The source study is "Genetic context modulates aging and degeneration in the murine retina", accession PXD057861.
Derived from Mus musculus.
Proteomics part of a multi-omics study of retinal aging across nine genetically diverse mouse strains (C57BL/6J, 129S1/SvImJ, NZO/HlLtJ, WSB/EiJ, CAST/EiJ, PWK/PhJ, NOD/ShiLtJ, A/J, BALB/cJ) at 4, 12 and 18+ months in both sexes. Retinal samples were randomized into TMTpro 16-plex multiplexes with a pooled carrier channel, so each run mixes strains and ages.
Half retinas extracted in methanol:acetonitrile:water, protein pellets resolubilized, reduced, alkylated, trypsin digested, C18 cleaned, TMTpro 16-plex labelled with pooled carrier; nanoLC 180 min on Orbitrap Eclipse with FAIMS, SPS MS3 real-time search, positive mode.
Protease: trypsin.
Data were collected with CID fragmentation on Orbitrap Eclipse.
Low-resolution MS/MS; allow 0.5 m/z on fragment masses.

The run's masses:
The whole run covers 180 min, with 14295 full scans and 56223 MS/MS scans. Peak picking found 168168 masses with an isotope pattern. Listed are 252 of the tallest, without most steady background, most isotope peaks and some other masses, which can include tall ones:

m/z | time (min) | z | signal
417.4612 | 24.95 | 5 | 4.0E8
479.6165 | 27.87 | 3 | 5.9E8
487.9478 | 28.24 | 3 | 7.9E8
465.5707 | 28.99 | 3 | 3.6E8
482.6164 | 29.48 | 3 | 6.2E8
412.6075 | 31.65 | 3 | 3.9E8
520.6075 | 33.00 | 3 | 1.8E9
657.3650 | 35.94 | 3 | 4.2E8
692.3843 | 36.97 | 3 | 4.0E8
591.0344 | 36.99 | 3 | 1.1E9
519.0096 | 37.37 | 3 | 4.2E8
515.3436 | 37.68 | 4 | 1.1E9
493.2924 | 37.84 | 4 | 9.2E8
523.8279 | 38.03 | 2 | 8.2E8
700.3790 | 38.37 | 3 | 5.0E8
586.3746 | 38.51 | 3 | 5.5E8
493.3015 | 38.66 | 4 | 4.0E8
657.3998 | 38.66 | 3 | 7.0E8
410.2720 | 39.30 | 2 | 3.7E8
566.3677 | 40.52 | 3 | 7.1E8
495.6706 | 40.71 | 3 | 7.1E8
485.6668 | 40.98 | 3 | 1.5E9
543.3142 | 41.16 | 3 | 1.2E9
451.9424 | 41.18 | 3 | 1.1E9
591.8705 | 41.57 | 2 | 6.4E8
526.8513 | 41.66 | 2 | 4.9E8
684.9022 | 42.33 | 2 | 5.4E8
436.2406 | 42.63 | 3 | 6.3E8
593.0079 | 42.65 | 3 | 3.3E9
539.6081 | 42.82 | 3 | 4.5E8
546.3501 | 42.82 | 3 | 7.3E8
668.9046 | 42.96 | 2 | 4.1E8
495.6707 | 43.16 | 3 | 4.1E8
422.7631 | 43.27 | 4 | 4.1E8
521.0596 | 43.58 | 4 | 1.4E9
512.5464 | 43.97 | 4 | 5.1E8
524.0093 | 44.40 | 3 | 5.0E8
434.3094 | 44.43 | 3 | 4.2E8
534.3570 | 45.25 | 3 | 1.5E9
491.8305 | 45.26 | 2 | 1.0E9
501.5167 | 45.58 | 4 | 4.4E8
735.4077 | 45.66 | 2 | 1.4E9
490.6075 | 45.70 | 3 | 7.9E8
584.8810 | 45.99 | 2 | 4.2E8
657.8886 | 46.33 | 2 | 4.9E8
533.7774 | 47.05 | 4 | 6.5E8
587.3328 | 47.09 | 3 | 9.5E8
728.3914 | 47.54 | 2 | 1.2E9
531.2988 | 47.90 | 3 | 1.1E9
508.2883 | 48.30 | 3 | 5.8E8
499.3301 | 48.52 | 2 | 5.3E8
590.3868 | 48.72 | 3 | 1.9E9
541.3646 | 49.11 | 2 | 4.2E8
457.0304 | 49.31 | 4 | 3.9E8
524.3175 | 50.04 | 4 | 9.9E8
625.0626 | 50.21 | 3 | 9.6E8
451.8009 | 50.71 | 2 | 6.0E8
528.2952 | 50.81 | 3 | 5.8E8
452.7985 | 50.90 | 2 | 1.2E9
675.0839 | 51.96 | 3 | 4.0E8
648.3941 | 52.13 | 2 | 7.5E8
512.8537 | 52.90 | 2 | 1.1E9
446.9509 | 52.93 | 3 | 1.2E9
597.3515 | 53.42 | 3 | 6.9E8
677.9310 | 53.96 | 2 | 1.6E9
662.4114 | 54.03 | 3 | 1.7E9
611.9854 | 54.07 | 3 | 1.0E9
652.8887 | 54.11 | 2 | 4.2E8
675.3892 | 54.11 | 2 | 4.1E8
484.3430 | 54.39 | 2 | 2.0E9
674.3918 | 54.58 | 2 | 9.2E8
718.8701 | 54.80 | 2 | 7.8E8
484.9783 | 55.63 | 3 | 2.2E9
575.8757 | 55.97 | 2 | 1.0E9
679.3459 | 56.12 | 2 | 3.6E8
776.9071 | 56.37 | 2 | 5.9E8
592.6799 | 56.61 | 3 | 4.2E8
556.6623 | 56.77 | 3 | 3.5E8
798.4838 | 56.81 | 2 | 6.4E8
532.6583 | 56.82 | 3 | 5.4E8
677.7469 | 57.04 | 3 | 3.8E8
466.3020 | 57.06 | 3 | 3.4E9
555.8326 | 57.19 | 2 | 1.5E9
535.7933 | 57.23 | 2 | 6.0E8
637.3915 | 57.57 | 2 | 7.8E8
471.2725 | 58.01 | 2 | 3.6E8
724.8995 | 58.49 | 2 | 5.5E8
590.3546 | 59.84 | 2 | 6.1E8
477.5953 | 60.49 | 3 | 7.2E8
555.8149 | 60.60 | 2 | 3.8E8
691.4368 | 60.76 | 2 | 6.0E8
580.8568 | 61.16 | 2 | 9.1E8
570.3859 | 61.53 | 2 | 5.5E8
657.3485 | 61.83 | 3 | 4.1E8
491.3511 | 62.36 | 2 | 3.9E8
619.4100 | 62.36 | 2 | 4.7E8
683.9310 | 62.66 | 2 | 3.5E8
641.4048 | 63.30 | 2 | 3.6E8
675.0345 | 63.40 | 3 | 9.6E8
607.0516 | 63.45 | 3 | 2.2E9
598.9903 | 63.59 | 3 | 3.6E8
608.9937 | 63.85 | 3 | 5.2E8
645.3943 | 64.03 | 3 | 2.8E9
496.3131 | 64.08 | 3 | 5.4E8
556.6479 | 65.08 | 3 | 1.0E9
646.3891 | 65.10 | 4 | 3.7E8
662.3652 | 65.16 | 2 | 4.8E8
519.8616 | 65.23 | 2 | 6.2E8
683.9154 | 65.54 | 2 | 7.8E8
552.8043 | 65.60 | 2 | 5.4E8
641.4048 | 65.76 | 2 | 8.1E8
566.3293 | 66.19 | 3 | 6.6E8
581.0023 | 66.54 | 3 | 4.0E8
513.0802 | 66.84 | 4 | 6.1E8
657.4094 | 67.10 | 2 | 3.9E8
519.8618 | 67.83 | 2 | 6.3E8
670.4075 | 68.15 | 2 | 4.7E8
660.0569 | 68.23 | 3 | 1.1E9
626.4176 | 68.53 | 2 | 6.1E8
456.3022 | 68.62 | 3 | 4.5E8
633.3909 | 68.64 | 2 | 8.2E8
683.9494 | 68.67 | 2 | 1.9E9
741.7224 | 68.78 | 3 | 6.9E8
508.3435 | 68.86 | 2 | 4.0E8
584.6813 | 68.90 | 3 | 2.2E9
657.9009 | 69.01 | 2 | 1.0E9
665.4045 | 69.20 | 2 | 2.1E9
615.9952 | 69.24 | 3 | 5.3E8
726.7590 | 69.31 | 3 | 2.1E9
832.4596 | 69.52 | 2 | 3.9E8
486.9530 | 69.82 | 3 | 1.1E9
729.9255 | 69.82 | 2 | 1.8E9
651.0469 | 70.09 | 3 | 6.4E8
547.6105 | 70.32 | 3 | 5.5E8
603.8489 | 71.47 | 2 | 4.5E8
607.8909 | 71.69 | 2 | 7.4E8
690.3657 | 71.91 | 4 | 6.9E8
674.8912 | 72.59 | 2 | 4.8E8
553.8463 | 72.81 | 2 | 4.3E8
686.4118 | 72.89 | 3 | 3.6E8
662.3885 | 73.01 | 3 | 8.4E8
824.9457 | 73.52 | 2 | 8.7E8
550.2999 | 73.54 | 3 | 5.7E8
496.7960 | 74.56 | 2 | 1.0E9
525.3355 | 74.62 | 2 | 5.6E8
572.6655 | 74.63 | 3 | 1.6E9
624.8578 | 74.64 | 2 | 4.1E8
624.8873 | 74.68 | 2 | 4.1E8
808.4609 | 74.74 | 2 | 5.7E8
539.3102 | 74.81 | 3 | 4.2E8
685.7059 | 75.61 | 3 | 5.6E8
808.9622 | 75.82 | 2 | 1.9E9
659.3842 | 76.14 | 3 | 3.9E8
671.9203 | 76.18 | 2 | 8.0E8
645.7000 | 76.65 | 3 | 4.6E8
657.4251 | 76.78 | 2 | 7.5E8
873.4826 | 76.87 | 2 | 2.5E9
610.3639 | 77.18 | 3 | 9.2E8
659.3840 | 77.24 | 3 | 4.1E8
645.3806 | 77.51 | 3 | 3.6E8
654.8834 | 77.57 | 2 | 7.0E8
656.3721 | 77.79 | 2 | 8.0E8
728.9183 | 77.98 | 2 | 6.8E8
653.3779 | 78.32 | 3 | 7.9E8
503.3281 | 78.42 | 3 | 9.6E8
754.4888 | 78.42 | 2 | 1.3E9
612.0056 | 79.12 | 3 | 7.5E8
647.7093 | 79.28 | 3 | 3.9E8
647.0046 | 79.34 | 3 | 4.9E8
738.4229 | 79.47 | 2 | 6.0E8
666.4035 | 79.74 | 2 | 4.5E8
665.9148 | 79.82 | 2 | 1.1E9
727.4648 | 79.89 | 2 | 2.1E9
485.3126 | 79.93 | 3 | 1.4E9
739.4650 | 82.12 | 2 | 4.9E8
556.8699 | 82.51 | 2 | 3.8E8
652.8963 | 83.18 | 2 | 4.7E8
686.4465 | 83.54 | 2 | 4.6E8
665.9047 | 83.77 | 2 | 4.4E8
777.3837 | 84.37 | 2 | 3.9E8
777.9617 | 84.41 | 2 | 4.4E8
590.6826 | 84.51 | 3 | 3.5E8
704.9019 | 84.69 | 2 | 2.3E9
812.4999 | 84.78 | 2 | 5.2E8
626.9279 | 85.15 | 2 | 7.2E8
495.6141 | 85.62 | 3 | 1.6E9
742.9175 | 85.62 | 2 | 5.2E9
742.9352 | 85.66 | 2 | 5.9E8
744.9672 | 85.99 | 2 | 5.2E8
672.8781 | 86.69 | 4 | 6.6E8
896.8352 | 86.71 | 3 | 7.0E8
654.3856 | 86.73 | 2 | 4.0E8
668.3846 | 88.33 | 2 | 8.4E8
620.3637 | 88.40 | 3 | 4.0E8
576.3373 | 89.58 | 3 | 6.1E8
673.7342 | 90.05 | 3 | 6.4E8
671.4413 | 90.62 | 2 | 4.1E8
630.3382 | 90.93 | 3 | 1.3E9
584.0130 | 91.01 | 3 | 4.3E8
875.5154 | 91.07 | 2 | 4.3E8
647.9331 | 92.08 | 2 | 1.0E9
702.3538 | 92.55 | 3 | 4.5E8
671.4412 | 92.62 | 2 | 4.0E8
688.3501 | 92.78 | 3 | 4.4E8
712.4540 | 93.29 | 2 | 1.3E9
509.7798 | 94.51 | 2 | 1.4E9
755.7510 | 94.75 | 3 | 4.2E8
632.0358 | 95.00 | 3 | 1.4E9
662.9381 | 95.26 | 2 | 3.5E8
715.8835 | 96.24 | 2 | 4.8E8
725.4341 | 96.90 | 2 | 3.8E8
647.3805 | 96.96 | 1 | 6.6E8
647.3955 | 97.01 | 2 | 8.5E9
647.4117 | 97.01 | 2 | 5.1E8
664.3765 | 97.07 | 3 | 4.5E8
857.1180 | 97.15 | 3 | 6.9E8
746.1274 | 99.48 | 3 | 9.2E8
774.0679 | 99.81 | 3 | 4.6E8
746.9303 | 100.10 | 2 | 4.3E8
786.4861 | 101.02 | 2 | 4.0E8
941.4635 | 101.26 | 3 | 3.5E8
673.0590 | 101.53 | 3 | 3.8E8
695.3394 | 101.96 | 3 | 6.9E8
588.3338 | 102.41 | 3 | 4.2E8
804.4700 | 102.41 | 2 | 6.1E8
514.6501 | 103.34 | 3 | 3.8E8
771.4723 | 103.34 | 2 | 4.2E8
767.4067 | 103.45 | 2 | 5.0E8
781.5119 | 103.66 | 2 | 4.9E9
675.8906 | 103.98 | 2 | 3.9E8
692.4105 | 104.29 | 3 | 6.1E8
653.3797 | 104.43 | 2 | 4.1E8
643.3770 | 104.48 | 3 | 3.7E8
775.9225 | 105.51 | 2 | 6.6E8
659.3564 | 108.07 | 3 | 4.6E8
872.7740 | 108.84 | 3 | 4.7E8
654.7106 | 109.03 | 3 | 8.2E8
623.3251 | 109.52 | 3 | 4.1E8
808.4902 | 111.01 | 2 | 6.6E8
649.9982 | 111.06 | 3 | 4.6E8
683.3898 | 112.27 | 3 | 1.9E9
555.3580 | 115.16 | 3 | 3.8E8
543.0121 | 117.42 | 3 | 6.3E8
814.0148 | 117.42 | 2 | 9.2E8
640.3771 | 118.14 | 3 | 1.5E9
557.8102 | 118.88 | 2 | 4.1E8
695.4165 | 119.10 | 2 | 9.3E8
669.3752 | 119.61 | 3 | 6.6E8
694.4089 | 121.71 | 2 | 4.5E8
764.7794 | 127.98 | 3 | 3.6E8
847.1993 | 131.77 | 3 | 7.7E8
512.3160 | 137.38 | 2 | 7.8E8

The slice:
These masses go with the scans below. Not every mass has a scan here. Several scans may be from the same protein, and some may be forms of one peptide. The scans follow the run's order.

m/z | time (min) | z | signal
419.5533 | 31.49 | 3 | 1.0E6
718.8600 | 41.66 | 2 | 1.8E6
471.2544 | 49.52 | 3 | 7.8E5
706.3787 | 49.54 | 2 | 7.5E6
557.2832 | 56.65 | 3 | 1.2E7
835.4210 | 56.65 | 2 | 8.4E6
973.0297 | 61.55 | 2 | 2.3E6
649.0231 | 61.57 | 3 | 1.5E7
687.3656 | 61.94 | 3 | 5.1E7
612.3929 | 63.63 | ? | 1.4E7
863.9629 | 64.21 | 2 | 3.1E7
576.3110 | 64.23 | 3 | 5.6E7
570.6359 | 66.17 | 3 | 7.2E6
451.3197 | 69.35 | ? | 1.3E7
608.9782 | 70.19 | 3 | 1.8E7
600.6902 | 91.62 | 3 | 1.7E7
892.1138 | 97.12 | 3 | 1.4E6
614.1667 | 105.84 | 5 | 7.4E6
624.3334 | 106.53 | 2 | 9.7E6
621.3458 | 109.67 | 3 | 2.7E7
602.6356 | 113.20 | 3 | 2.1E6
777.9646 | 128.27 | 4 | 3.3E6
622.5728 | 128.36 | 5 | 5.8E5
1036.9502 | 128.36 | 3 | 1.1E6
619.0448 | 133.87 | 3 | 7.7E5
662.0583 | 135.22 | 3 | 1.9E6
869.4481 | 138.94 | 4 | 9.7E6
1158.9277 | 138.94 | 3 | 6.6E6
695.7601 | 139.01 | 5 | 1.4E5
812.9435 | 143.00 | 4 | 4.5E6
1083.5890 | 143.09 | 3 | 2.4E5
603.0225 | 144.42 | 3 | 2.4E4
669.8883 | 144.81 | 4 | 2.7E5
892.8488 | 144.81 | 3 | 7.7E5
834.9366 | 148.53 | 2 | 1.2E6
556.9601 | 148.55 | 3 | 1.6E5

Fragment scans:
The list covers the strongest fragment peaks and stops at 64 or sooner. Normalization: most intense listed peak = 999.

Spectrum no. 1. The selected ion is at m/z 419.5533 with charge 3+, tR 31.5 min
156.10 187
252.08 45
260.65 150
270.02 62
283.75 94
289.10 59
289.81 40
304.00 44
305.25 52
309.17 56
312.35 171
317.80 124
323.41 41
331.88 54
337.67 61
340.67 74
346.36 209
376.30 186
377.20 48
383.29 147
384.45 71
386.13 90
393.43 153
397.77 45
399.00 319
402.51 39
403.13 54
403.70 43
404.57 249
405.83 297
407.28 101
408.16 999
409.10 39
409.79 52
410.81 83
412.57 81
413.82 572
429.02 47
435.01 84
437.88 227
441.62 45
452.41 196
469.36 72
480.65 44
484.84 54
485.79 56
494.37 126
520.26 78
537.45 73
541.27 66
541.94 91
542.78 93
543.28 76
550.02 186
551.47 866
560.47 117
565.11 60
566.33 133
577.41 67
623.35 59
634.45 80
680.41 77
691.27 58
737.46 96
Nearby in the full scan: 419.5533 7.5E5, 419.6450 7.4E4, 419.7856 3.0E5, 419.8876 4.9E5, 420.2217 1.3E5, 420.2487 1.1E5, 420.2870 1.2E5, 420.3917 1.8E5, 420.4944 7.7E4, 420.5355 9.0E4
Ions assigned: 156.10 [y1 +H] | 383.29 [y3 +IN] | 520.26 [y4 +H] | 260.65 [y4++] | 577.41 [y5 +G] | 634.45 [y6 +G] | 317.80 [y6++] | 346.36 [y7++ +G] | 452.41 [b1 +[TMTpro]-F] | 566.33 [b2 +N] | 623.35 [b3 +G] | 680.41 [b4 +G] | 737.46 [b5 +G] | 437.88 [b6++ +H] | 494.37 [b7++ +I] | 551.47 [b8++ +N] | 413.82 [prec-H2O+++]
Call: [TMTpro]-FNGGGHINH, very strong, 99%

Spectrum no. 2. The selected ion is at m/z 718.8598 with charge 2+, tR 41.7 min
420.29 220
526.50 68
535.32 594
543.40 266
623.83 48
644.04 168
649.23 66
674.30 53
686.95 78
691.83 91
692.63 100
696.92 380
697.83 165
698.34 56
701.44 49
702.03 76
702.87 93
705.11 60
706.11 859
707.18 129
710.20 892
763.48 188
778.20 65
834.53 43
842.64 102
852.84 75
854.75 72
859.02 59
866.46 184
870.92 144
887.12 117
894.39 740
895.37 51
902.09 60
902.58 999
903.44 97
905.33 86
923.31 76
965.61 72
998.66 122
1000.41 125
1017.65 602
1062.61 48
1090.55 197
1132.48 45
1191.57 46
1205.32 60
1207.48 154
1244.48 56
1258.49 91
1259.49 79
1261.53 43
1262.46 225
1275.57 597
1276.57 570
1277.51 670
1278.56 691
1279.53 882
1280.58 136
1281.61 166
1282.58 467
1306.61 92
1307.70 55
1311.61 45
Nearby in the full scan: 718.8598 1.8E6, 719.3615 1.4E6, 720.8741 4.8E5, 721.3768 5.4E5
Ions assigned: 543.40 [y5] | 674.30 [y6 +M] | 902.58 [y8 +NN] | 1017.65 [y9 +D] | 420.29 [b1 +[TMTpro]-D] | 535.32 [b2 +D] | 649.23 [b3 +N] | 763.48 [b4 +N] | 894.39 [b5 +M] | 1090.55 [b7 +PV] | 1191.57 [b8 +T] | 1000.41 [y9-NH3] | 866.46 [a5] | 1062.61 [a7] | 710.20 [prec-H2O++] | 895.37 [b5 13C] | 903.44 [y8 13C]
Call: [TMTpro]-DDNNMPVTAR, very strong, 99%

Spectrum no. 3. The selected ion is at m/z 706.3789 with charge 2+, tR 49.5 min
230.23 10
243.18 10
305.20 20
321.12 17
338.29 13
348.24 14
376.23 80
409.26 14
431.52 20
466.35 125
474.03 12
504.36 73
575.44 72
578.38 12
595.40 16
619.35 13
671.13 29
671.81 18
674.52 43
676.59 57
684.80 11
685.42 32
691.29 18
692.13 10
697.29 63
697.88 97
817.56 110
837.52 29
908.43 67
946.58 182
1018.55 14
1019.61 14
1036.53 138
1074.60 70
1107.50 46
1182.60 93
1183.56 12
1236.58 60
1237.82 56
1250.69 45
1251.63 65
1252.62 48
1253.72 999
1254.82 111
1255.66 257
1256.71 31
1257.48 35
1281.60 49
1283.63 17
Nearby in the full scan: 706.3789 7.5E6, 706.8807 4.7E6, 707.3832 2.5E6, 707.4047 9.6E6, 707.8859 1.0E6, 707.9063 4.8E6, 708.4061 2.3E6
Ions assigned: 466.35 [y3 +QYR] | 837.52 [y6 +EIE] | 908.43 [y7 +A] | 1036.53 [y8 +Q] | 376.23 [b1 +[TMTpro]-A] | 504.36 [b2 +Q] | 575.44 [b3 +A] | 817.56 [b5 +EI] | 946.58 [b6 +E] | 1074.60 [b7 +Q]
Call: [TMTpro]-AQAEIEQYR, very strong, 99%

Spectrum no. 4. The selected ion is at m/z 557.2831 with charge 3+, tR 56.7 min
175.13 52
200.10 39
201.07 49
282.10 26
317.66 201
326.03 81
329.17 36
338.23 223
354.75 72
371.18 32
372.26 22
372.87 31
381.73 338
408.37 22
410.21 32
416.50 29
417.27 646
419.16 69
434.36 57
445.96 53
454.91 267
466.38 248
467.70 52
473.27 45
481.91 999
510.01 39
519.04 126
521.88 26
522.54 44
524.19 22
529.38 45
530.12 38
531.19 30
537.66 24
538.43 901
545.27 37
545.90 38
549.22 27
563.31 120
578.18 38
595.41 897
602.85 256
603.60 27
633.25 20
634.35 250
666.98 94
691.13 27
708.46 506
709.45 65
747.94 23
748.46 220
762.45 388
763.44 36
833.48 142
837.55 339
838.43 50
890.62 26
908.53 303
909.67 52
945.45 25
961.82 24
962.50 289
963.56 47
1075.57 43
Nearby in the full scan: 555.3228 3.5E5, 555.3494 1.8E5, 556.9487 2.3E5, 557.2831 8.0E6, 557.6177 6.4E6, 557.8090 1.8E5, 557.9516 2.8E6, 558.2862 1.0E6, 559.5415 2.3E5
Compared with scan 3, this peptide measures about 258.08 Da heavier. Recurring here: scan 3's y3, y6 and y7. Moved by the same mass: that scan's b1 to 634.35 (b3 here), b2 to 762.45 (b4 here), b3 to 833.48 (b5 here), b5 to 1075.57 (b7 here).
Ions assigned: 175.13 [y1 +R] | 338.23 [y2 +Y] | 466.38 [y3 +Q] | 595.41 [y4 +E] | 708.46 [y5 +I] | 354.75 [y5++] | 837.55 [y6 +E] | 908.53 [y7 +A] | 454.91 [y7++] | 519.04 [y8++ +Q] | 434.36 [b1 +[TMTpro]-E] | 563.31 [b2 +E] | 634.35 [b3 +A] | 317.66 [b3++] | 762.45 [b4 +Q] | 381.73 [b4++] | 833.48 [b5 +A] | 417.27 [b5++] | 962.50 [b6 +E] | 481.91 [b6++] | 1075.57 [b7 +I] | 538.43 [b7++] | 602.85 [b8++ +E] | 666.98 [b9++ +Q] | 748.46 [b10++ +Y] | 529.38 [b7-H2O++] | 709.45 [y5 13C] | 763.44 [b4 13C] | 838.43 [y6 13C] | 909.67 [y7 13C] | 963.56 [b6 13C]
Call: [TMTpro]-EEAQAEIEQYR, very strong, 99%

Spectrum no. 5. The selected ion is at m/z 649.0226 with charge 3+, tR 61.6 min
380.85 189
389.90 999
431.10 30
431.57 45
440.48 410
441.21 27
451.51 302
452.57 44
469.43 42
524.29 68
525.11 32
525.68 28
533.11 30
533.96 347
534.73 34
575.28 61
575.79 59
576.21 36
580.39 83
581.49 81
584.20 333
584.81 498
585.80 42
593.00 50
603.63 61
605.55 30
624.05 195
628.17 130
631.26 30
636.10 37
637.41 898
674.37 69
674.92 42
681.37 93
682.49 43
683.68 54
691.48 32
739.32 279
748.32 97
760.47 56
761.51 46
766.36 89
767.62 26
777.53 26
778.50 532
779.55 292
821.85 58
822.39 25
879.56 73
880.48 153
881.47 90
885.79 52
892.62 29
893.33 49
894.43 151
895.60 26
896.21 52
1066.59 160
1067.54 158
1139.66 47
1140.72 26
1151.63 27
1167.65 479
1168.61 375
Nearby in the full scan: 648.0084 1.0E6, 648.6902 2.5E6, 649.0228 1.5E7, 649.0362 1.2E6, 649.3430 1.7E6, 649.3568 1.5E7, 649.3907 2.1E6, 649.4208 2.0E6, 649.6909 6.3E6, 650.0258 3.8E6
Ions assigned: 451.51 [y1 +K[TMTpro]] | 580.39 [y2 +E] | 681.37 [y3 +T] | 778.50 [y4 +P] | 389.90 [y4++] | 879.56 [y5 +T] | 440.48 [y5++] | 766.36 [b4] | 880.48 [b5 +N] | 469.43 [b6++ +G] | 1066.59 [b7 +E] | 533.96 [b7++] | 1167.65 [b8 +T] | 584.20 [b8++] | 760.47 [y4-H2O] | 624.05 [b9-H2O++] | 748.32 [b11++ or b4-H2O] | 452.57 [y1 13C] | 682.49 [y3 13C] | 779.55 [y4 13C] | 881.47 [b5 13C] | 1168.61 [b8 13C]
Call: [TMTpro]-INAYNGETPTEK[TMTpro], very strong, 99%

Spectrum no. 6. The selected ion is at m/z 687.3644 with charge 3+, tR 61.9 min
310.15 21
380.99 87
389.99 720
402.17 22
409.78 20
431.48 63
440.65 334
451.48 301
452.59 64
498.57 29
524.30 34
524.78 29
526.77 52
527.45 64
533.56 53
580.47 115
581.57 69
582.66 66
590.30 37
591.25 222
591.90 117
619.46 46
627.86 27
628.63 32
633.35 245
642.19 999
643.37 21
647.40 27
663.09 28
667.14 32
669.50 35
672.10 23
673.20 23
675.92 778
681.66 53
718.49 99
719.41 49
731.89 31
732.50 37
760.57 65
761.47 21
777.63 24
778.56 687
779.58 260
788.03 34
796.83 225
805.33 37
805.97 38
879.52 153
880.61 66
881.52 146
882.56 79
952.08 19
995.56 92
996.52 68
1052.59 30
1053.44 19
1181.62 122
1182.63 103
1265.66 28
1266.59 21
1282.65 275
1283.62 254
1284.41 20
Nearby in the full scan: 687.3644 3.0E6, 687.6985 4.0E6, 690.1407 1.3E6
Against scan 5, the neutral mass is about 115.03 Da heavier. Shared peaks include scan 5's y1, y2, y4, y4++, y5 and y5++. Shifted by that mass, divided by the ion's charge: scan 5's b4 to 881.52 (b5 here), b5 to 995.56 (b6 here), b6++ to 526.77 (b7++ here), b7 to 1181.62 (b8 here), b7++ to 591.25 (b8++ here).
Ions assigned: 451.48 [y1 +K[TMTpro]] | 580.47 [y2 +E] | 778.56 [y4 +PT] | 389.99 [y4++] | 879.52 [y5 +T] | 440.65 [y5++] | 590.30 [y8++ +NGE] | 672.10 [y9++ +Y] | 647.40 [b3 +[TMTpro]-DIN] | 718.49 [b4 +A] | 881.52 [b5 +Y] | 995.56 [b6 +N] | 1052.59 [b7 +G] | 526.77 [b7++] | 1181.62 [b8 +E] | 591.25 [b8++] | 1282.65 [b9 +T] | 642.19 [b9++] | 760.57 [y4-H2O] | 1265.66 [b9-NH3] | 731.89 [b11-H2O++] | 619.46 [a3] | 796.83 [b12-H2O++ or b12-NH3++] | 452.59 [y1 13C] | 719.41 [b4 13C] | 779.58 [y4 13C] | 880.61 [y5 13C] | 882.56 [b5 13C] | 996.52 [b6 13C] | 1053.44 [b7 13C] | 1182.63 [b8 13C] | 1266.59 [b9-NH3 13C] | 1283.62 [b9 13C]
Call: [TMTpro]-DINAYNGETPTEK[TMTpro], very strong, 99%

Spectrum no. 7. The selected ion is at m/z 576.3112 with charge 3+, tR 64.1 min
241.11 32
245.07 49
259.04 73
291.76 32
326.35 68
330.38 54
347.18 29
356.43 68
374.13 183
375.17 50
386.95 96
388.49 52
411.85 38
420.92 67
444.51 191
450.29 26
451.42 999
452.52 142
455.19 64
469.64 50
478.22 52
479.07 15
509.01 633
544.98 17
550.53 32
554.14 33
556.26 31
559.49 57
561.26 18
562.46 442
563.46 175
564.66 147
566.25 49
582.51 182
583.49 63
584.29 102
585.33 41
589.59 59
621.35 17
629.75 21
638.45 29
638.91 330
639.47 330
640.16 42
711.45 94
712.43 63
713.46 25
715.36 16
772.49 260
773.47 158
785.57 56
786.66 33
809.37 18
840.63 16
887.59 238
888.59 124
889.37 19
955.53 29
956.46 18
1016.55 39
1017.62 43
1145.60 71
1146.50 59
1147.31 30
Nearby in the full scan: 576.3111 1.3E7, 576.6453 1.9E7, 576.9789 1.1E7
Ions assigned: 451.42 [y1 +K[TMTpro]] | 582.51 [y2 +M] | 291.76 [y2++] | 711.45 [y3 +E] | 356.43 [y3++] | 840.63 [y4 +E] | 420.92 [y4++] | 955.53 [y5 +D] | 562.46 [b2 +[TMTpro]-EQ] | 772.49 [b4 +PL] | 386.95 [b4++] | 887.59 [b5 +D] | 444.51 [b5++] | 1016.55 [b6 +E] | 509.01 [b6++] | 1145.60 [b7 +E] | 638.91 [b8++ +M] | 411.85 [y4-H2O++] | 452.52 [y1 13C] | 563.46 [b2 13C] | 773.47 [b4 13C] | 888.59 [b5 13C] | 956.46 [y5 13C] | 1146.50 [b7 13C]
Call: [TMTpro]-EQPLDEEMK[TMTpro], very strong, 99%

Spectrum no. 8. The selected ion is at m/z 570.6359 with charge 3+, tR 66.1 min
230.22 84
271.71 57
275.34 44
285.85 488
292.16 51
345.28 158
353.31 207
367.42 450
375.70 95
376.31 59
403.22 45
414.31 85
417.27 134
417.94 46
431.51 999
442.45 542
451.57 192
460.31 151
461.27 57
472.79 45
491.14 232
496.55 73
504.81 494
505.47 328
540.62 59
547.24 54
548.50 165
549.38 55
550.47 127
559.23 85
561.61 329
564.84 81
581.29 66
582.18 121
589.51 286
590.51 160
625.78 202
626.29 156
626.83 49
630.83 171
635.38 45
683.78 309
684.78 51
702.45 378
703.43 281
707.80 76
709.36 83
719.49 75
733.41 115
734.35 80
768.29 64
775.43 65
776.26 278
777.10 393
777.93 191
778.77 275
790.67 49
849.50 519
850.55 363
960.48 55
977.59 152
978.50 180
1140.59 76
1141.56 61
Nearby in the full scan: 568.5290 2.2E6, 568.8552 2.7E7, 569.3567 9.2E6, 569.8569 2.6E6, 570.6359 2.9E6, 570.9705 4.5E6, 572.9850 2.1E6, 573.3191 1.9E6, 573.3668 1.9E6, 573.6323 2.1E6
Ions assigned: 345.28 [y3 +AVR] | 460.31 [y4 +D] | 589.51 [y5 +E] | 702.45 [y6 +L] | 849.50 [y7 +F] | 977.59 [y8 +Q] | 1140.59 [y9 +Y] | 442.45 [b1 +[TMTpro]-H] | 285.85 [b2++ +Q] | 733.41 [b3 +Y] | 367.42 [b3++] | 431.51 [b4++ +Q] | 504.81 [b5++ +F] | 561.61 [b6++ +L] | 683.78 [b8++ +ED] | 414.31 [a1] | 625.78 [b7++ or y10-H2O++] | 564.84 [prec-H2O+++] | 461.27 [y4 13C] | 850.55 [y7 13C] | 1141.56 [y9 13C]
Call: [TMTpro]-HQYQFLEDAVR, very strong, 99%

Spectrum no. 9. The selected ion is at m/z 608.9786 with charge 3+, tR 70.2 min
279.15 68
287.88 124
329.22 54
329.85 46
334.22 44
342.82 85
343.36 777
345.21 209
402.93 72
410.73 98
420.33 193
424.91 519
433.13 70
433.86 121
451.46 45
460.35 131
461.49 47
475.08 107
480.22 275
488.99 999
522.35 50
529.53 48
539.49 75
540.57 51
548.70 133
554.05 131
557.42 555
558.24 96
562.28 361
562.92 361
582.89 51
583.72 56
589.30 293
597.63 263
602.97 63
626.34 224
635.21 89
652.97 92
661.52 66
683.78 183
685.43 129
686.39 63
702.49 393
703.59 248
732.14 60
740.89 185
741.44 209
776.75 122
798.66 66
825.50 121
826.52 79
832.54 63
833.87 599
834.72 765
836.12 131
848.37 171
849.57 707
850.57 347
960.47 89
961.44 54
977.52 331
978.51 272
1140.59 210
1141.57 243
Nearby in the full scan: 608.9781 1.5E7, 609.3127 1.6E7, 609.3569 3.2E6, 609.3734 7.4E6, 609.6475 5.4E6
Compared with scan 8, the neutral mass is about 115.03 Da heavier. The peaks in common include that scan's y3, y4, y5, y6, y7, y8 and y9. Moved by the same mass, divided by the ion's charge: scan 8's b1 to 557.42 (b2 here), b2++ to 343.36 (b3++ here), b3 to 848.37 (b4 here), b3++ to 424.91 (b4++ here), b4++ to 488.99 (b5++ here).
Ions assigned: 345.21 [y3 +AVR] | 460.35 [y4 +D] | 589.30 [y5 +E] | 702.49 [y6 +L] | 849.57 [y7 +F] | 977.52 [y8 +Q] | 1140.59 [y9 +Y] | 635.21 [y10++ +Q] | 420.33 [b1 +[TMTpro]-D] | 557.42 [b2 +H] | 279.15 [b2++] | 685.43 [b3 +Q] | 343.36 [b3++] | 848.37 [b4 +Y] | 424.91 [b4++] | 488.99 [b5++ +Q] | 562.28 [b6++ +F] | 683.78 [b8++ +LE] | 740.89 [b9++ +D] | 776.75 [b10++ +A] | 832.54 [y7-NH3] | 732.14 [b9-H2O++] | 461.49 [y4 13C] | 558.24 [b2 13C] | 686.39 [b3 13C] | 850.57 [y7 13C]
Call: [TMTpro]-DHQYQFLEDAVR, very strong, 99%

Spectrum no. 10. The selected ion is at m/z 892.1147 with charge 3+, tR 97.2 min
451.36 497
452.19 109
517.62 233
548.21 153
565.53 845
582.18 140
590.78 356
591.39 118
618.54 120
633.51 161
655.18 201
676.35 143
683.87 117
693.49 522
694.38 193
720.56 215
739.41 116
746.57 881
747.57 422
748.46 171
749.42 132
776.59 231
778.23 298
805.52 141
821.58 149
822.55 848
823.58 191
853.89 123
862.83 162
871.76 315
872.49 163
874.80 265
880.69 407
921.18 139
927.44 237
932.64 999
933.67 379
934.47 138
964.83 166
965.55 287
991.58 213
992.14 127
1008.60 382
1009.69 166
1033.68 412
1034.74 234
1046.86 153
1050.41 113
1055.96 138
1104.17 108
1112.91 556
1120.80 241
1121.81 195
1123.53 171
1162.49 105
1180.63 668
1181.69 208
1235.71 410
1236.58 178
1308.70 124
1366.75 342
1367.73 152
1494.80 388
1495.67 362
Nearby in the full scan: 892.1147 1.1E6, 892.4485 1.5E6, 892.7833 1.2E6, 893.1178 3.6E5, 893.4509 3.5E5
Ions assigned: 451.36 [y1 +K[TMTpro]] | 565.53 [y2 +N] | 693.49 [y3 +Q] | 822.55 [y4 +E] | 1008.60 [y6 +GE] | 1123.53 [y7 +D] | 1180.63 [y8 +G] | 590.78 [y8++] | 1308.70 [y9 +Q] | 655.18 [y9++] | 720.56 [y10++ +M] | 778.23 [y11++ +D] | 821.58 [y12++ +S] | 871.76 [y13++ +T] | 633.51 [b3 +[TMTpro]-NLT] | 746.57 [b4 +L] | 932.64 [b5 +W] | 1033.68 [b6 +T] | 1120.80 [b7 +S] | 1235.71 [b8 +D] | 1366.75 [b9 +M] | 683.87 [b9++] | 1494.80 [b10 +Q] | 776.59 [b11++ +G] | 1112.91 [b17++] | 805.52 [y4-NH3] | 862.83 [b13++ or y13-H2O++] | 991.58 [b15++ or y6-NH3] | 452.19 [y1 13C] | 694.38 [y3 13C] | 747.57 [b4 13C] | 823.58 [y4 13C] | 933.67 [b5 13C] | 1009.69 [y6 13C] | 1034.74 [b6 13C] | 1121.81 [b7 13C] | 1181.69 [y8 13C] | 1236.58 [b8 13C] | 1367.73 [b9 13C] | 1495.67 [b10 13C]
Call: [TMTpro]-NLTLWTSDMQGDGEEQNK[TMTpro], very strong, 99%

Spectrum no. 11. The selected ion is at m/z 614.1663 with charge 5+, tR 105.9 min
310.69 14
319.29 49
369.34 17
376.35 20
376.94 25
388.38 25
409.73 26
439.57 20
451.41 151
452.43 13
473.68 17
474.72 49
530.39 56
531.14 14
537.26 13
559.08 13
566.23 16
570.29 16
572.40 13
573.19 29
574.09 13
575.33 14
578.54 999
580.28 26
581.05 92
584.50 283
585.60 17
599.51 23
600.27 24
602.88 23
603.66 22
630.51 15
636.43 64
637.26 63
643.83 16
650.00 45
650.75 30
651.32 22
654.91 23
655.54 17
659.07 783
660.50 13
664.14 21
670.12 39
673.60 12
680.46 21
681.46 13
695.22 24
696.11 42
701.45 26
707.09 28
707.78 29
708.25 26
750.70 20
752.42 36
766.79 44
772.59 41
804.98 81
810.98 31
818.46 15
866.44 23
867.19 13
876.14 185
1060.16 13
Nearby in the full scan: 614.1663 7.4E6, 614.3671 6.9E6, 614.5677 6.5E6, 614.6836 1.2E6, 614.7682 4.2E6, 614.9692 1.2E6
Ions assigned: 451.41 [y1 +K[TMTpro]] | 752.42 [y3 +DW] | 659.07 [y9++] | 581.05 [b8++] | 876.14 [b11++ +GTK[TMTpro]] | 452.43 [y1 13C]
Call: [TMTpro]-VVDSLQLTGTK[TMTpro]PVATPVDWK[TMTpro], strong, 90%

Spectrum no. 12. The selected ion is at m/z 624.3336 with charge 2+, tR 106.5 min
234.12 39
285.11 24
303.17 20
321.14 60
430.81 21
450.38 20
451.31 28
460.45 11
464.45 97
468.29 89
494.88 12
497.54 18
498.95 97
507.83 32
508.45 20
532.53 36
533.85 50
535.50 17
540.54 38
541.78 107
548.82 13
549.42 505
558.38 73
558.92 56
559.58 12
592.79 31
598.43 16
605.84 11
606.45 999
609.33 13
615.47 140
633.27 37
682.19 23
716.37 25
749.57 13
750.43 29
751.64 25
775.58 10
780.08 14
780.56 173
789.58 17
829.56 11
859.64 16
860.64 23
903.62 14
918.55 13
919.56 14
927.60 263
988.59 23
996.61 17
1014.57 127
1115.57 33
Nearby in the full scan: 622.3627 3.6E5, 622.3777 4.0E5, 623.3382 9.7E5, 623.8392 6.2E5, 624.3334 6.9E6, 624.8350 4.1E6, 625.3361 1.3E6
Ions assigned: 234.12 [y2 +TN] | 321.14 [y3 +S] | 468.29 [y4 +F] | 716.37 [y6 +TF] | 532.53 [b2 +[TMTpro]-NI] | 780.56 [b4 +TF] | 927.60 [b5 +F] | 1014.57 [b6 +S] | 1115.57 [b7 +T] | 303.17 [y3-H2O] | 451.31 [y4-NH3] | 996.61 [b6-H2O]
Call: [TMTpro]-NITFFSTN, very strong, 99%

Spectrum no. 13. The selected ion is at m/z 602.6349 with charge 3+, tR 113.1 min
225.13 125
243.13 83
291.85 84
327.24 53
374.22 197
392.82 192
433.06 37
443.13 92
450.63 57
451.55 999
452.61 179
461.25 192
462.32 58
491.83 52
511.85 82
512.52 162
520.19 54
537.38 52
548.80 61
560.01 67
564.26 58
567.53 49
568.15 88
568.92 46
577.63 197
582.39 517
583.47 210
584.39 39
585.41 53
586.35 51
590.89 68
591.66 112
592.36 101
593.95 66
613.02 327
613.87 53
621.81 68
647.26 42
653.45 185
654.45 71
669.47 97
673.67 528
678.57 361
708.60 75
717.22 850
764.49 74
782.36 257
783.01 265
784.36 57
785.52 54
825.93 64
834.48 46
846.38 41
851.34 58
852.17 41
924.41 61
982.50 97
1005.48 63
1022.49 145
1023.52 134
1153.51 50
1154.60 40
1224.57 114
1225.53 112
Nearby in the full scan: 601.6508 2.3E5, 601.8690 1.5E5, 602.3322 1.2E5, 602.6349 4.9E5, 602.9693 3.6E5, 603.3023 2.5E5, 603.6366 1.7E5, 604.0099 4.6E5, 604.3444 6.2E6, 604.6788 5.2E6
Ions assigned: 451.55 [y1 +K[TMTpro]] | 582.39 [y2 +M] | 291.85 [y2++] | 653.45 [y3 +A] | 327.24 [y3++] | 784.36 [y4 +M] | 392.82 [y4++] | 591.66 [y9++] | 673.67 [y10++ +Y] | 717.22 [y11++ +S] | 782.36 [y12++ +M] | 243.13 [b2 +[Acetyl]-SI] | 374.22 [b3 +M] | 461.25 [b4 +S] | 1022.49 [b10] | 511.85 [b10++] | 1153.51 [b11 +M] | 577.63 [b11++] | 1224.57 [b12 +A] | 613.02 [b12++] | 678.57 [b13++ +M] | 225.13 [b2-H2O] | 834.48 [b8-H2O] | 1005.48 [b10-NH3] | 669.47 [b13-H2O++] | 452.61 [y1 13C] | 583.47 [y2 13C] | 654.45 [y3 13C] | 1154.60 [b11 13C]
Call: [Acetyl]-SIMSYNGGAVMAMK[TMTpro], very strong, 99%

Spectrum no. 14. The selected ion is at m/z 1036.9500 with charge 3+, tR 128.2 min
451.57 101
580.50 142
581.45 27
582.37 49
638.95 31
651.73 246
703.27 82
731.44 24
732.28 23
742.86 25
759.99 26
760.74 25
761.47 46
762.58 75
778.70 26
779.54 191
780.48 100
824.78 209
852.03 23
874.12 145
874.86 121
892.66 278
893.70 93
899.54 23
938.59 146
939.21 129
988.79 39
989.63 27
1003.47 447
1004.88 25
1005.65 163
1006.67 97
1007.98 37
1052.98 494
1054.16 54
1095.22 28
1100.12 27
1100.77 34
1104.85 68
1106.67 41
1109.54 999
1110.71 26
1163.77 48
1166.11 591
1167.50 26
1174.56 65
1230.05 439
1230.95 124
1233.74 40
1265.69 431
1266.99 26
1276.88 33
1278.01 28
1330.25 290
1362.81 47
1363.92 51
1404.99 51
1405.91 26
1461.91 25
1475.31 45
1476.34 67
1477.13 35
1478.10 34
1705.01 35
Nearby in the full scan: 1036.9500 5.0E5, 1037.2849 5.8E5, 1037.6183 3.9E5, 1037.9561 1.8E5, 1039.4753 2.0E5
Ions assigned: 451.57 [y1 +K[TMTpro]] | 580.50 [y2 +E] | 779.54 [y4 +QA] | 892.66 [y5 +L] | 1005.65 [y6 +I] | 1104.85 [y7 +V] | 1233.74 [y8 +E] | 1362.81 [y9 +E] | 1705.01 [y13] | 1163.77 [b5] | 1276.88 [b6 +L] | 1404.99 [b7 +Q] | 703.27 [b7++] | 874.12 [b11++] | 938.59 [b12++ +E] | 1003.47 [b13++ +E] | 1052.98 [b14++ +V] | 1109.54 [b15++ +I] | 1166.11 [b16++ +L] | 1230.05 [b17++ +Q] | 1265.69 [b18++ +A] | 1330.25 [b19++ +E] | 761.47 [y4-H2O] | 762.58 [y4-NH3] | 988.79 [y6-NH3] | 824.78 [y12++ or b10++] | 581.45 [y2 13C] | 780.48 [y4 13C] | 893.70 [y5 13C] | 989.63 [y6-NH3 13C] | 1006.67 [y6 13C] | 1278.01 [b6 13C] | 1405.91 [b7 13C]
Call: [TMTpro]-K[TMTpro]LEALLQGGEVEEVILQAEK[TMTpro], very strong, 99%

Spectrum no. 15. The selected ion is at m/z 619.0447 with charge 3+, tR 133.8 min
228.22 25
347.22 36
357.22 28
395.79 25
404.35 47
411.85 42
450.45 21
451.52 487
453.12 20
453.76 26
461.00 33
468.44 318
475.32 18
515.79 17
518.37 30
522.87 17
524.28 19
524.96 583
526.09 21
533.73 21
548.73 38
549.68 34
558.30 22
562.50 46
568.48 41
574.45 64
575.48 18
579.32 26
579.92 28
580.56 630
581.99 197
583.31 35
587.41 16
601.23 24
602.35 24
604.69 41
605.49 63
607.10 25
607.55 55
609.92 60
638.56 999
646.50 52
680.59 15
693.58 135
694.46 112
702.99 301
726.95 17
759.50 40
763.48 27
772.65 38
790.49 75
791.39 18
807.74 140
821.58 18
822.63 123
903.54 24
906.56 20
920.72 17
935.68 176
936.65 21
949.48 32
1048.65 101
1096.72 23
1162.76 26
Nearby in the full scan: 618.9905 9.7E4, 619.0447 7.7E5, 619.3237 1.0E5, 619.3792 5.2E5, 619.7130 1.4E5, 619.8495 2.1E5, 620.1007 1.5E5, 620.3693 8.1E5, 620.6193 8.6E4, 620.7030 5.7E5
Ions assigned: 451.52 [y1 +K[TMTpro]] | 580.56 [y2 +E] | 807.74 [y4 +NL] | 404.35 [y4++] | 920.72 [y5 +L] | 461.00 [y5++] | 822.63 [b4] | 935.68 [b5 +L] | 468.44 [b5++] | 1048.65 [b6 +L] | 524.96 [b6++] | 638.56 [b8++ +NL] | 702.99 [b9++ +E] | 562.50 [y2-H2O] | 581.99 [y7++ or b7++] | 693.58 [y3 or b3] | 936.65 [b5 13C]
Call: [TMTpro]-LFQELLNLEK[TMTpro], very strong, 99%

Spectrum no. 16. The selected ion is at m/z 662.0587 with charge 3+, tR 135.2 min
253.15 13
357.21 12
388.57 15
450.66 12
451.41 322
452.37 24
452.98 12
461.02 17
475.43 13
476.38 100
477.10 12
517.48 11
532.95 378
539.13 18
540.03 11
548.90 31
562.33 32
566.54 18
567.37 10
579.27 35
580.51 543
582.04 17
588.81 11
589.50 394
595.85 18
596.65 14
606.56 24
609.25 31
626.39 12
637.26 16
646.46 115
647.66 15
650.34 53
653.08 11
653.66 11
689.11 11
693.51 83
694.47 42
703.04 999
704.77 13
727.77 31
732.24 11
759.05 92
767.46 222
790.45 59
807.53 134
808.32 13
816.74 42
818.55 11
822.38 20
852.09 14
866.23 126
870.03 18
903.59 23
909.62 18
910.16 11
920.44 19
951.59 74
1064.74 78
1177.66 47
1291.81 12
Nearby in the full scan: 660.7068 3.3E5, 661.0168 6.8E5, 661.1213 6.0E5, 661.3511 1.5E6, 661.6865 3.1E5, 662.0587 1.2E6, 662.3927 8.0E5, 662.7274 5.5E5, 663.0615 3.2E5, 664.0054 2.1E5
Relative to scan 15, this peptide measures about 129.04 Da heavier. The peaks in common include scan 15's y1, y2 and y4. Moved by the same mass, divided by the ion's charge: that scan's b4 to 951.59 (b5 here), b5 to 1064.74 (b6 here), b5++ to 532.95 (b6++ here), b6 to 1177.66 (b7 here), b6++ to 589.50 (b7++ here).
Ions assigned: 451.41 [y1 +K[TMTpro]] | 580.51 [y2 +E] | 693.51 [y3 +L] | 807.53 [y4 +N] | 951.59 [b5] | 476.38 [b5++] | 1064.74 [b6 +L] | 532.95 [b6++] | 1177.66 [b7 +L] | 589.50 [b7++] | 1291.81 [b8 +N] | 703.04 [b9++ +L] | 767.46 [b10++ +E] | 562.33 [y2-H2O] | 790.45 [y4-NH3] | 903.59 [y5-NH3] | 452.37 [y1 13C]
Call: [TMTpro]-ELFQELLNLEK[TMTpro], very strong, 99%

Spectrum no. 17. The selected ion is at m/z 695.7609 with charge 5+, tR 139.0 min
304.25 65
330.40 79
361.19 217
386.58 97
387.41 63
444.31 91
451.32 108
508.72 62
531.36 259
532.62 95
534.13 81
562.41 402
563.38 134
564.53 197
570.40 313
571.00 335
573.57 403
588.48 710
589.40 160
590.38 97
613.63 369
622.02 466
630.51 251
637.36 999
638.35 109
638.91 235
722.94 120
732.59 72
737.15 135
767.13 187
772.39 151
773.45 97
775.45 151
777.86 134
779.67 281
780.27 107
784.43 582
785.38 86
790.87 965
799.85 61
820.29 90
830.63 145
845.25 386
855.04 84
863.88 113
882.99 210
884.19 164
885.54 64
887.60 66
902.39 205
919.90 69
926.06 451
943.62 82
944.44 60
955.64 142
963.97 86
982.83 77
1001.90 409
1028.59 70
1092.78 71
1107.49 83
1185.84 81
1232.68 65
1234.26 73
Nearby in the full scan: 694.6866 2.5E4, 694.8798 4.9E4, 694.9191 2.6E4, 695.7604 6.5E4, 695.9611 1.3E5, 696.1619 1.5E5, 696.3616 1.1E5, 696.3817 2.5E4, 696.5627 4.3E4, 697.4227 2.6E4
Against scan 7, this peptide measures about 1747.86 Da heavier. The peaks in common include that scan's b2, b4 and b5.
Ions assigned: 304.25 [y2 +ER] | 361.19 [y3 +G] | 531.36 [y5 +GL] | 588.48 [y6 +G] | 830.63 [y8 +EL] | 943.62 [y9 +L] | 777.86 [y18+++] | 863.88 [y20+++ +EE] | 562.41 [b2 +[TMTpro]-EQ] | 330.40 [b3++ +P] | 772.39 [b4 +L] | 887.60 [b5 +D] | 573.57 [b7++ +EE] | 855.04 [b9++ +MK[TMTpro]] | 1028.59 [b12++ +EAF] | 1092.78 [b13++ +Q] | 563.38 [b2 13C] | 589.40 [y6 13C] | 773.45 [b4 13C] | 944.44 [y9 13C]
Call: [TMTpro]-EQPLDEEMK[TMTpro]EAFQNAYLELGGLGER, very strong, 99%

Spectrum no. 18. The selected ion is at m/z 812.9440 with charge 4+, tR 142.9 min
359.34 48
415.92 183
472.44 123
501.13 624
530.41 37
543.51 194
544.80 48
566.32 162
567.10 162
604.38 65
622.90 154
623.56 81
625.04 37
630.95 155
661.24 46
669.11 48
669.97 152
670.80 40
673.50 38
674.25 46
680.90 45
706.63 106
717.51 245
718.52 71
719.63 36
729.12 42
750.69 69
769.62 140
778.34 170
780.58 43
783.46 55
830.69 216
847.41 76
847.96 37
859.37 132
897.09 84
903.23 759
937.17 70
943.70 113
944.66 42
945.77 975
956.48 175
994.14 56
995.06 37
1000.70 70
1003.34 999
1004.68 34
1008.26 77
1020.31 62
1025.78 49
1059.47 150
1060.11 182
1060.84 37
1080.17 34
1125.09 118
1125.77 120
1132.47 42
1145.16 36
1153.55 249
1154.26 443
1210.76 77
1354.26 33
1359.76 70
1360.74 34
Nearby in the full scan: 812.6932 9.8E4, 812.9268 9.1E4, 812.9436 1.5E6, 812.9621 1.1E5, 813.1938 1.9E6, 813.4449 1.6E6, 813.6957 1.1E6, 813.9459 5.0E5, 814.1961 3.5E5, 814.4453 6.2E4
Ions assigned: 543.51 [y5] | 1132.47 [y10] | 567.10 [y10++] | 897.09 [y13++ +VEK[TMTpro]] | 945.77 [y14++ +P] | 630.95 [y14+++] | 1003.34 [y15++ +D] | 1125.09 [y17++ +ML] | 1153.55 [y18++ +G] | 604.38 [b3 +[TMTpro]-DLA] | 717.51 [b4 +I] | 830.69 [b5 +L] | 415.92 [b5++] | 943.70 [b6 +L] | 472.44 [b6++] | 1000.70 [b7 +G] | 501.13 [b7++] | 1359.76 [b10 +MLD] | 769.62 [b12-H2O++ or y18+++] | 1059.47 [b14++ or y16++] | 718.52 [b4 13C] | 944.66 [b6 13C] | 1360.74 [b10 13C]
Call: [TMTpro]-DLAILLGMLDPVEK[TMTpro]DDNNMPVTAR, very strong, 99%

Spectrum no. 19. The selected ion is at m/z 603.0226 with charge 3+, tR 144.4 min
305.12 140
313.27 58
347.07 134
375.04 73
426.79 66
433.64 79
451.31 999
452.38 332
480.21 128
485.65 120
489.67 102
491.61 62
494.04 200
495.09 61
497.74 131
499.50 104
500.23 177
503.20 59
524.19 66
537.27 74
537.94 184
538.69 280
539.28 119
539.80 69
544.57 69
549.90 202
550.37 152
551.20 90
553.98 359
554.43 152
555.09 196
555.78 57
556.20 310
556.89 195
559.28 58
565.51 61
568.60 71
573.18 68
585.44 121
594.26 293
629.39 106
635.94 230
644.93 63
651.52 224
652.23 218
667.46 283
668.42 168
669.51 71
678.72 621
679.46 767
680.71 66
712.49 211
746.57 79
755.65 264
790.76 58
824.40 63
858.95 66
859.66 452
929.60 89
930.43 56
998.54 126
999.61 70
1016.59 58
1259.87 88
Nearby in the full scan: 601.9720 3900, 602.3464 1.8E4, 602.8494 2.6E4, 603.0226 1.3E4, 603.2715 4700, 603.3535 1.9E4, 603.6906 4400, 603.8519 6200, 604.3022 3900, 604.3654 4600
Ions assigned: none
Call: unknown

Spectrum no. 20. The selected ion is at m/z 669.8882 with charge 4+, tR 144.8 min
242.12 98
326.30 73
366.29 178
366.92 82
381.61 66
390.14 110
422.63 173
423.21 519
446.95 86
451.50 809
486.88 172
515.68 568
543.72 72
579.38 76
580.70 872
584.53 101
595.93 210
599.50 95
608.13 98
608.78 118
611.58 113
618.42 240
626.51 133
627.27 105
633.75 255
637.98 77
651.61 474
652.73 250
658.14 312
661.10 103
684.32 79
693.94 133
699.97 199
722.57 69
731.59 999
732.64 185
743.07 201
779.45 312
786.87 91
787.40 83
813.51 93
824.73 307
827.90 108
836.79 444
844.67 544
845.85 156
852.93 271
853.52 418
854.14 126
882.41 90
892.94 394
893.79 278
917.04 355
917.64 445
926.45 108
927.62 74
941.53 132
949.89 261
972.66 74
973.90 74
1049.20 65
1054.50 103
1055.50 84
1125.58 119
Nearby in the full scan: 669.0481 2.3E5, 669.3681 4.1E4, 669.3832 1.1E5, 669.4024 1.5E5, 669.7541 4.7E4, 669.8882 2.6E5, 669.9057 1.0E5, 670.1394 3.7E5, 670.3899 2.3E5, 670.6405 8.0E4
Relative to scan 14, this peptide measures about 432.30 Da lighter. Shared peaks include scan 14's y1, y2 and y4. Shifted by that mass, divided by the ion's charge: scan 14's b6 to 844.67 (b5 here), b7 to 972.66 (b6 here), b11++ to 658.14 (b10++ here), b14++ to 836.79 (b13++ here), b16++ to 949.89 (b15++ here).
Ions assigned: 451.50 [y1 +K[TMTpro]] | 580.70 [y2 +E] | 651.61 [y3 +A] | 326.30 [y3++] | 779.45 [y4 +Q] | 446.95 [y5++ +L] | 824.73 [y12++] | 917.04 [y14++ +QG] | 618.42 [b3 +[TMTpro]-LEA] | 844.67 [b5 +LL] | 972.66 [b6 +Q] | 515.68 [b7++ +G] | 608.78 [b9++ +GE] | 658.14 [b10++ +V] | 836.79 [b13++ +EEV] | 949.89 [b15++ +IL] | 1049.20 [b17++ +QA] | 599.50 [b9-H2O++] | 731.59 [b4 or y10++] | 787.40 [b12++ or y11-H2O++] | 892.94 [b14++ or y5] | 652.73 [y3 13C] | 845.85 [b5 13C]
Call: [TMTpro]-LEALLQGGEVEEVILQAEK[TMTpro], very strong, 99%

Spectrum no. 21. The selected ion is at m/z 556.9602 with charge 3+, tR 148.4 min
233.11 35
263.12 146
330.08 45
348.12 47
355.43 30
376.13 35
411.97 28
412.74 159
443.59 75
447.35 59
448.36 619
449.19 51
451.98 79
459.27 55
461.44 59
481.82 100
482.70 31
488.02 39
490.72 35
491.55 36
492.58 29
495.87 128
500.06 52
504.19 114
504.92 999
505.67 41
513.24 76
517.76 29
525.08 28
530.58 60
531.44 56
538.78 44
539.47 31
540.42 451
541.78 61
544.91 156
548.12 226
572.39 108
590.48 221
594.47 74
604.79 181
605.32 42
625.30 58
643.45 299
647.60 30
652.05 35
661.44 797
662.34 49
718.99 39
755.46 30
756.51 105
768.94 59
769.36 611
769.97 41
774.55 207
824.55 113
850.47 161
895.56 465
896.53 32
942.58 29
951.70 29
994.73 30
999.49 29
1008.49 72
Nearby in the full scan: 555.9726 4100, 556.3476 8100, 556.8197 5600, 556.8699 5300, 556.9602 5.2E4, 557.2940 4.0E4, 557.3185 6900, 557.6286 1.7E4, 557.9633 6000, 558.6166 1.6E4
Ions assigned: 461.44 [y4] | 590.48 [y5 +E] | 774.55 [y7 +IA] | 447.35 [b2 +[TMTpro]-AA] | 594.47 [b3 +F] | 824.55 [b5 +DD] | 895.56 [b6 +A] | 448.36 [b6++] | 504.92 [b7++ +I] | 540.42 [b8++ +A] | 604.79 [b9++ +E] | 718.99 [b11++ +LD] | 769.36 [b12++ +T] | 572.39 [y5-H2O] | 643.45 [y6-H2O] | 756.51 [y7-H2O] | 942.58 [y9-H2O] | 495.87 [b7-H2O++] | 661.44 [y6 or b10++] | 896.53 [b6 13C]
Call: [TMTpro]-AAFDDAIAELDTL, very strong, 99%

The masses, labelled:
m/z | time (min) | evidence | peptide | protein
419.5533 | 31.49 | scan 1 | [TMTpro]-FNGGGHINH | Sod2
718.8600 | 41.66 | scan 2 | [TMTpro]-DDNNMPVTAR | Prdx6
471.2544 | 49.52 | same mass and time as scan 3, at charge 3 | [TMTpro]-AQAEIEQYR | Atp6v1g1
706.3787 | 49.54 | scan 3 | [TMTpro]-AQAEIEQYR | Atp6v1g1
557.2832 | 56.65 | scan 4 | [TMTpro]-EEAQAEIEQYR | Atp6v1g1
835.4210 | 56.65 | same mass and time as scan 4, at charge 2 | [TMTpro]-EEAQAEIEQYR | Atp6v1g1
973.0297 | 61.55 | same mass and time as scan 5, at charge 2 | [TMTpro]-INAYNGETPTEK[TMTpro] | Prdx6
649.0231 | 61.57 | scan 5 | [TMTpro]-INAYNGETPTEK[TMTpro] | Prdx6
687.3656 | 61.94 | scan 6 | [TMTpro]-DINAYNGETPTEK[TMTpro] | Prdx6
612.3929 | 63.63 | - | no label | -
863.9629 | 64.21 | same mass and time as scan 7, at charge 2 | [TMTpro]-EQPLDEEMK[TMTpro] | Atp1a3
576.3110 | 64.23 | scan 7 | [TMTpro]-EQPLDEEMK[TMTpro] | Atp1a3
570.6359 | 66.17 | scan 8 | [TMTpro]-HQYQFLEDAVR | Trim28
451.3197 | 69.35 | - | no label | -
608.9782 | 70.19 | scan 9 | [TMTpro]-DHQYQFLEDAVR | Trim28
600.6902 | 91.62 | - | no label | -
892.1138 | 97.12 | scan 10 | [TMTpro]-NLTLWTSDMQGDGEEQNK[TMTpro] | Ywhae
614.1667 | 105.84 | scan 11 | [TMTpro]-VVDSLQLTGTK[TMTpro]PVATPVDWK[TMTpro] | Prdx6
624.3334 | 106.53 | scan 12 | [TMTpro]-NITFFSTN | Atp1a3
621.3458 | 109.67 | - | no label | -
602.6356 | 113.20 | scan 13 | [Acetyl]-SIMSYNGGAVMAMK[TMTpro] | Psmb3
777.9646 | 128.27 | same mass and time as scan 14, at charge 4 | [TMTpro]-K[TMTpro]LEALLQGGEVEEVILQAEK[TMTpro] | Ndufa5
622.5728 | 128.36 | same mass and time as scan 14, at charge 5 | [TMTpro]-K[TMTpro]LEALLQGGEVEEVILQAEK[TMTpro] | Ndufa5
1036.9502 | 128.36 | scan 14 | [TMTpro]-K[TMTpro]LEALLQGGEVEEVILQAEK[TMTpro] | Ndufa5
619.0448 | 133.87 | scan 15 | [TMTpro]-LFQELLNLEK[TMTpro] | Diras2
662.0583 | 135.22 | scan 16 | [TMTpro]-ELFQELLNLEK[TMTpro] | Diras2
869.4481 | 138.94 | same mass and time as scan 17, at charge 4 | [TMTpro]-EQPLDEEMK[TMTpro]EAFQNAYLELGGLGER | Atp1a3
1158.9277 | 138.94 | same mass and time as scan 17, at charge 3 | [TMTpro]-EQPLDEEMK[TMTpro]EAFQNAYLELGGLGER | Atp1a3
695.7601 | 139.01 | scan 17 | [TMTpro]-EQPLDEEMK[TMTpro]EAFQNAYLELGGLGER | Atp1a3
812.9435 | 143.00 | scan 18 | [TMTpro]-DLAILLGMLDPVEK[TMTpro]DDNNMPVTAR | Prdx6
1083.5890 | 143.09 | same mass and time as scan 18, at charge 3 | [TMTpro]-DLAILLGMLDPVEK[TMTpro]DDNNMPVTAR | Prdx6
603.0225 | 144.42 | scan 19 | no label | -
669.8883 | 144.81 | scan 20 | [TMTpro]-LEALLQGGEVEEVILQAEK[TMTpro] | Ndufa5
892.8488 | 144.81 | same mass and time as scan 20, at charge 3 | [TMTpro]-LEALLQGGEVEEVILQAEK[TMTpro] | Ndufa5
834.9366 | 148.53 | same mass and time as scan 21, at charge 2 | [TMTpro]-AAFDDAIAELDTL | Ywhae
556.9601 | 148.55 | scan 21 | [TMTpro]-AAFDDAIAELDTL | Ywhae

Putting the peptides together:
- Scans 2, 5, 6, 11 and 18: 5 peptides of Peroxiredoxin-6 (Prdx6, O08709). These scans cover residues 85-97, 109-132 and 163-182 of its 224 residues.
- Scans 3 and 4: 2 peptides of V-type proton ATPase subunit G 1 (Atp6v1g1, Q9CR51). These scans cover residues 38-48 of its 118 residues.
- Scans 7, 12 and 17: 3 peptides of Sodium/potassium-transporting ATPase subunit alpha-3 (Atp1a3, Q6PIC6). These scans cover residues 231-238 and 517-541 of its 1013 residues.
- Scans 8 and 9: 2 peptides of Transcription intermediary factor 1-beta (Trim28, Q62318). These scans cover residues 240-251 of its 834 residues.
- Scans 10 and 21: 2 peptides of 14-3-3 protein epsilon (Ywhae, P62259). These scans cover residues 197-209 and 227-244 of its 255 residues.
- Scans 14 and 20: 2 peptides of NADH dehydrogenase [ubiquinone] 1 alpha subcomplex subunit 5 (Ndufa5, Q9CPP6). These scans cover residues 67-86 of its 116 residues.
- Scans 15 and 16: 2 peptides of GTP-binding protein Di-Ras2 (Diras2, Q5PR73). These scans cover residues 160-170 of its 199 residues.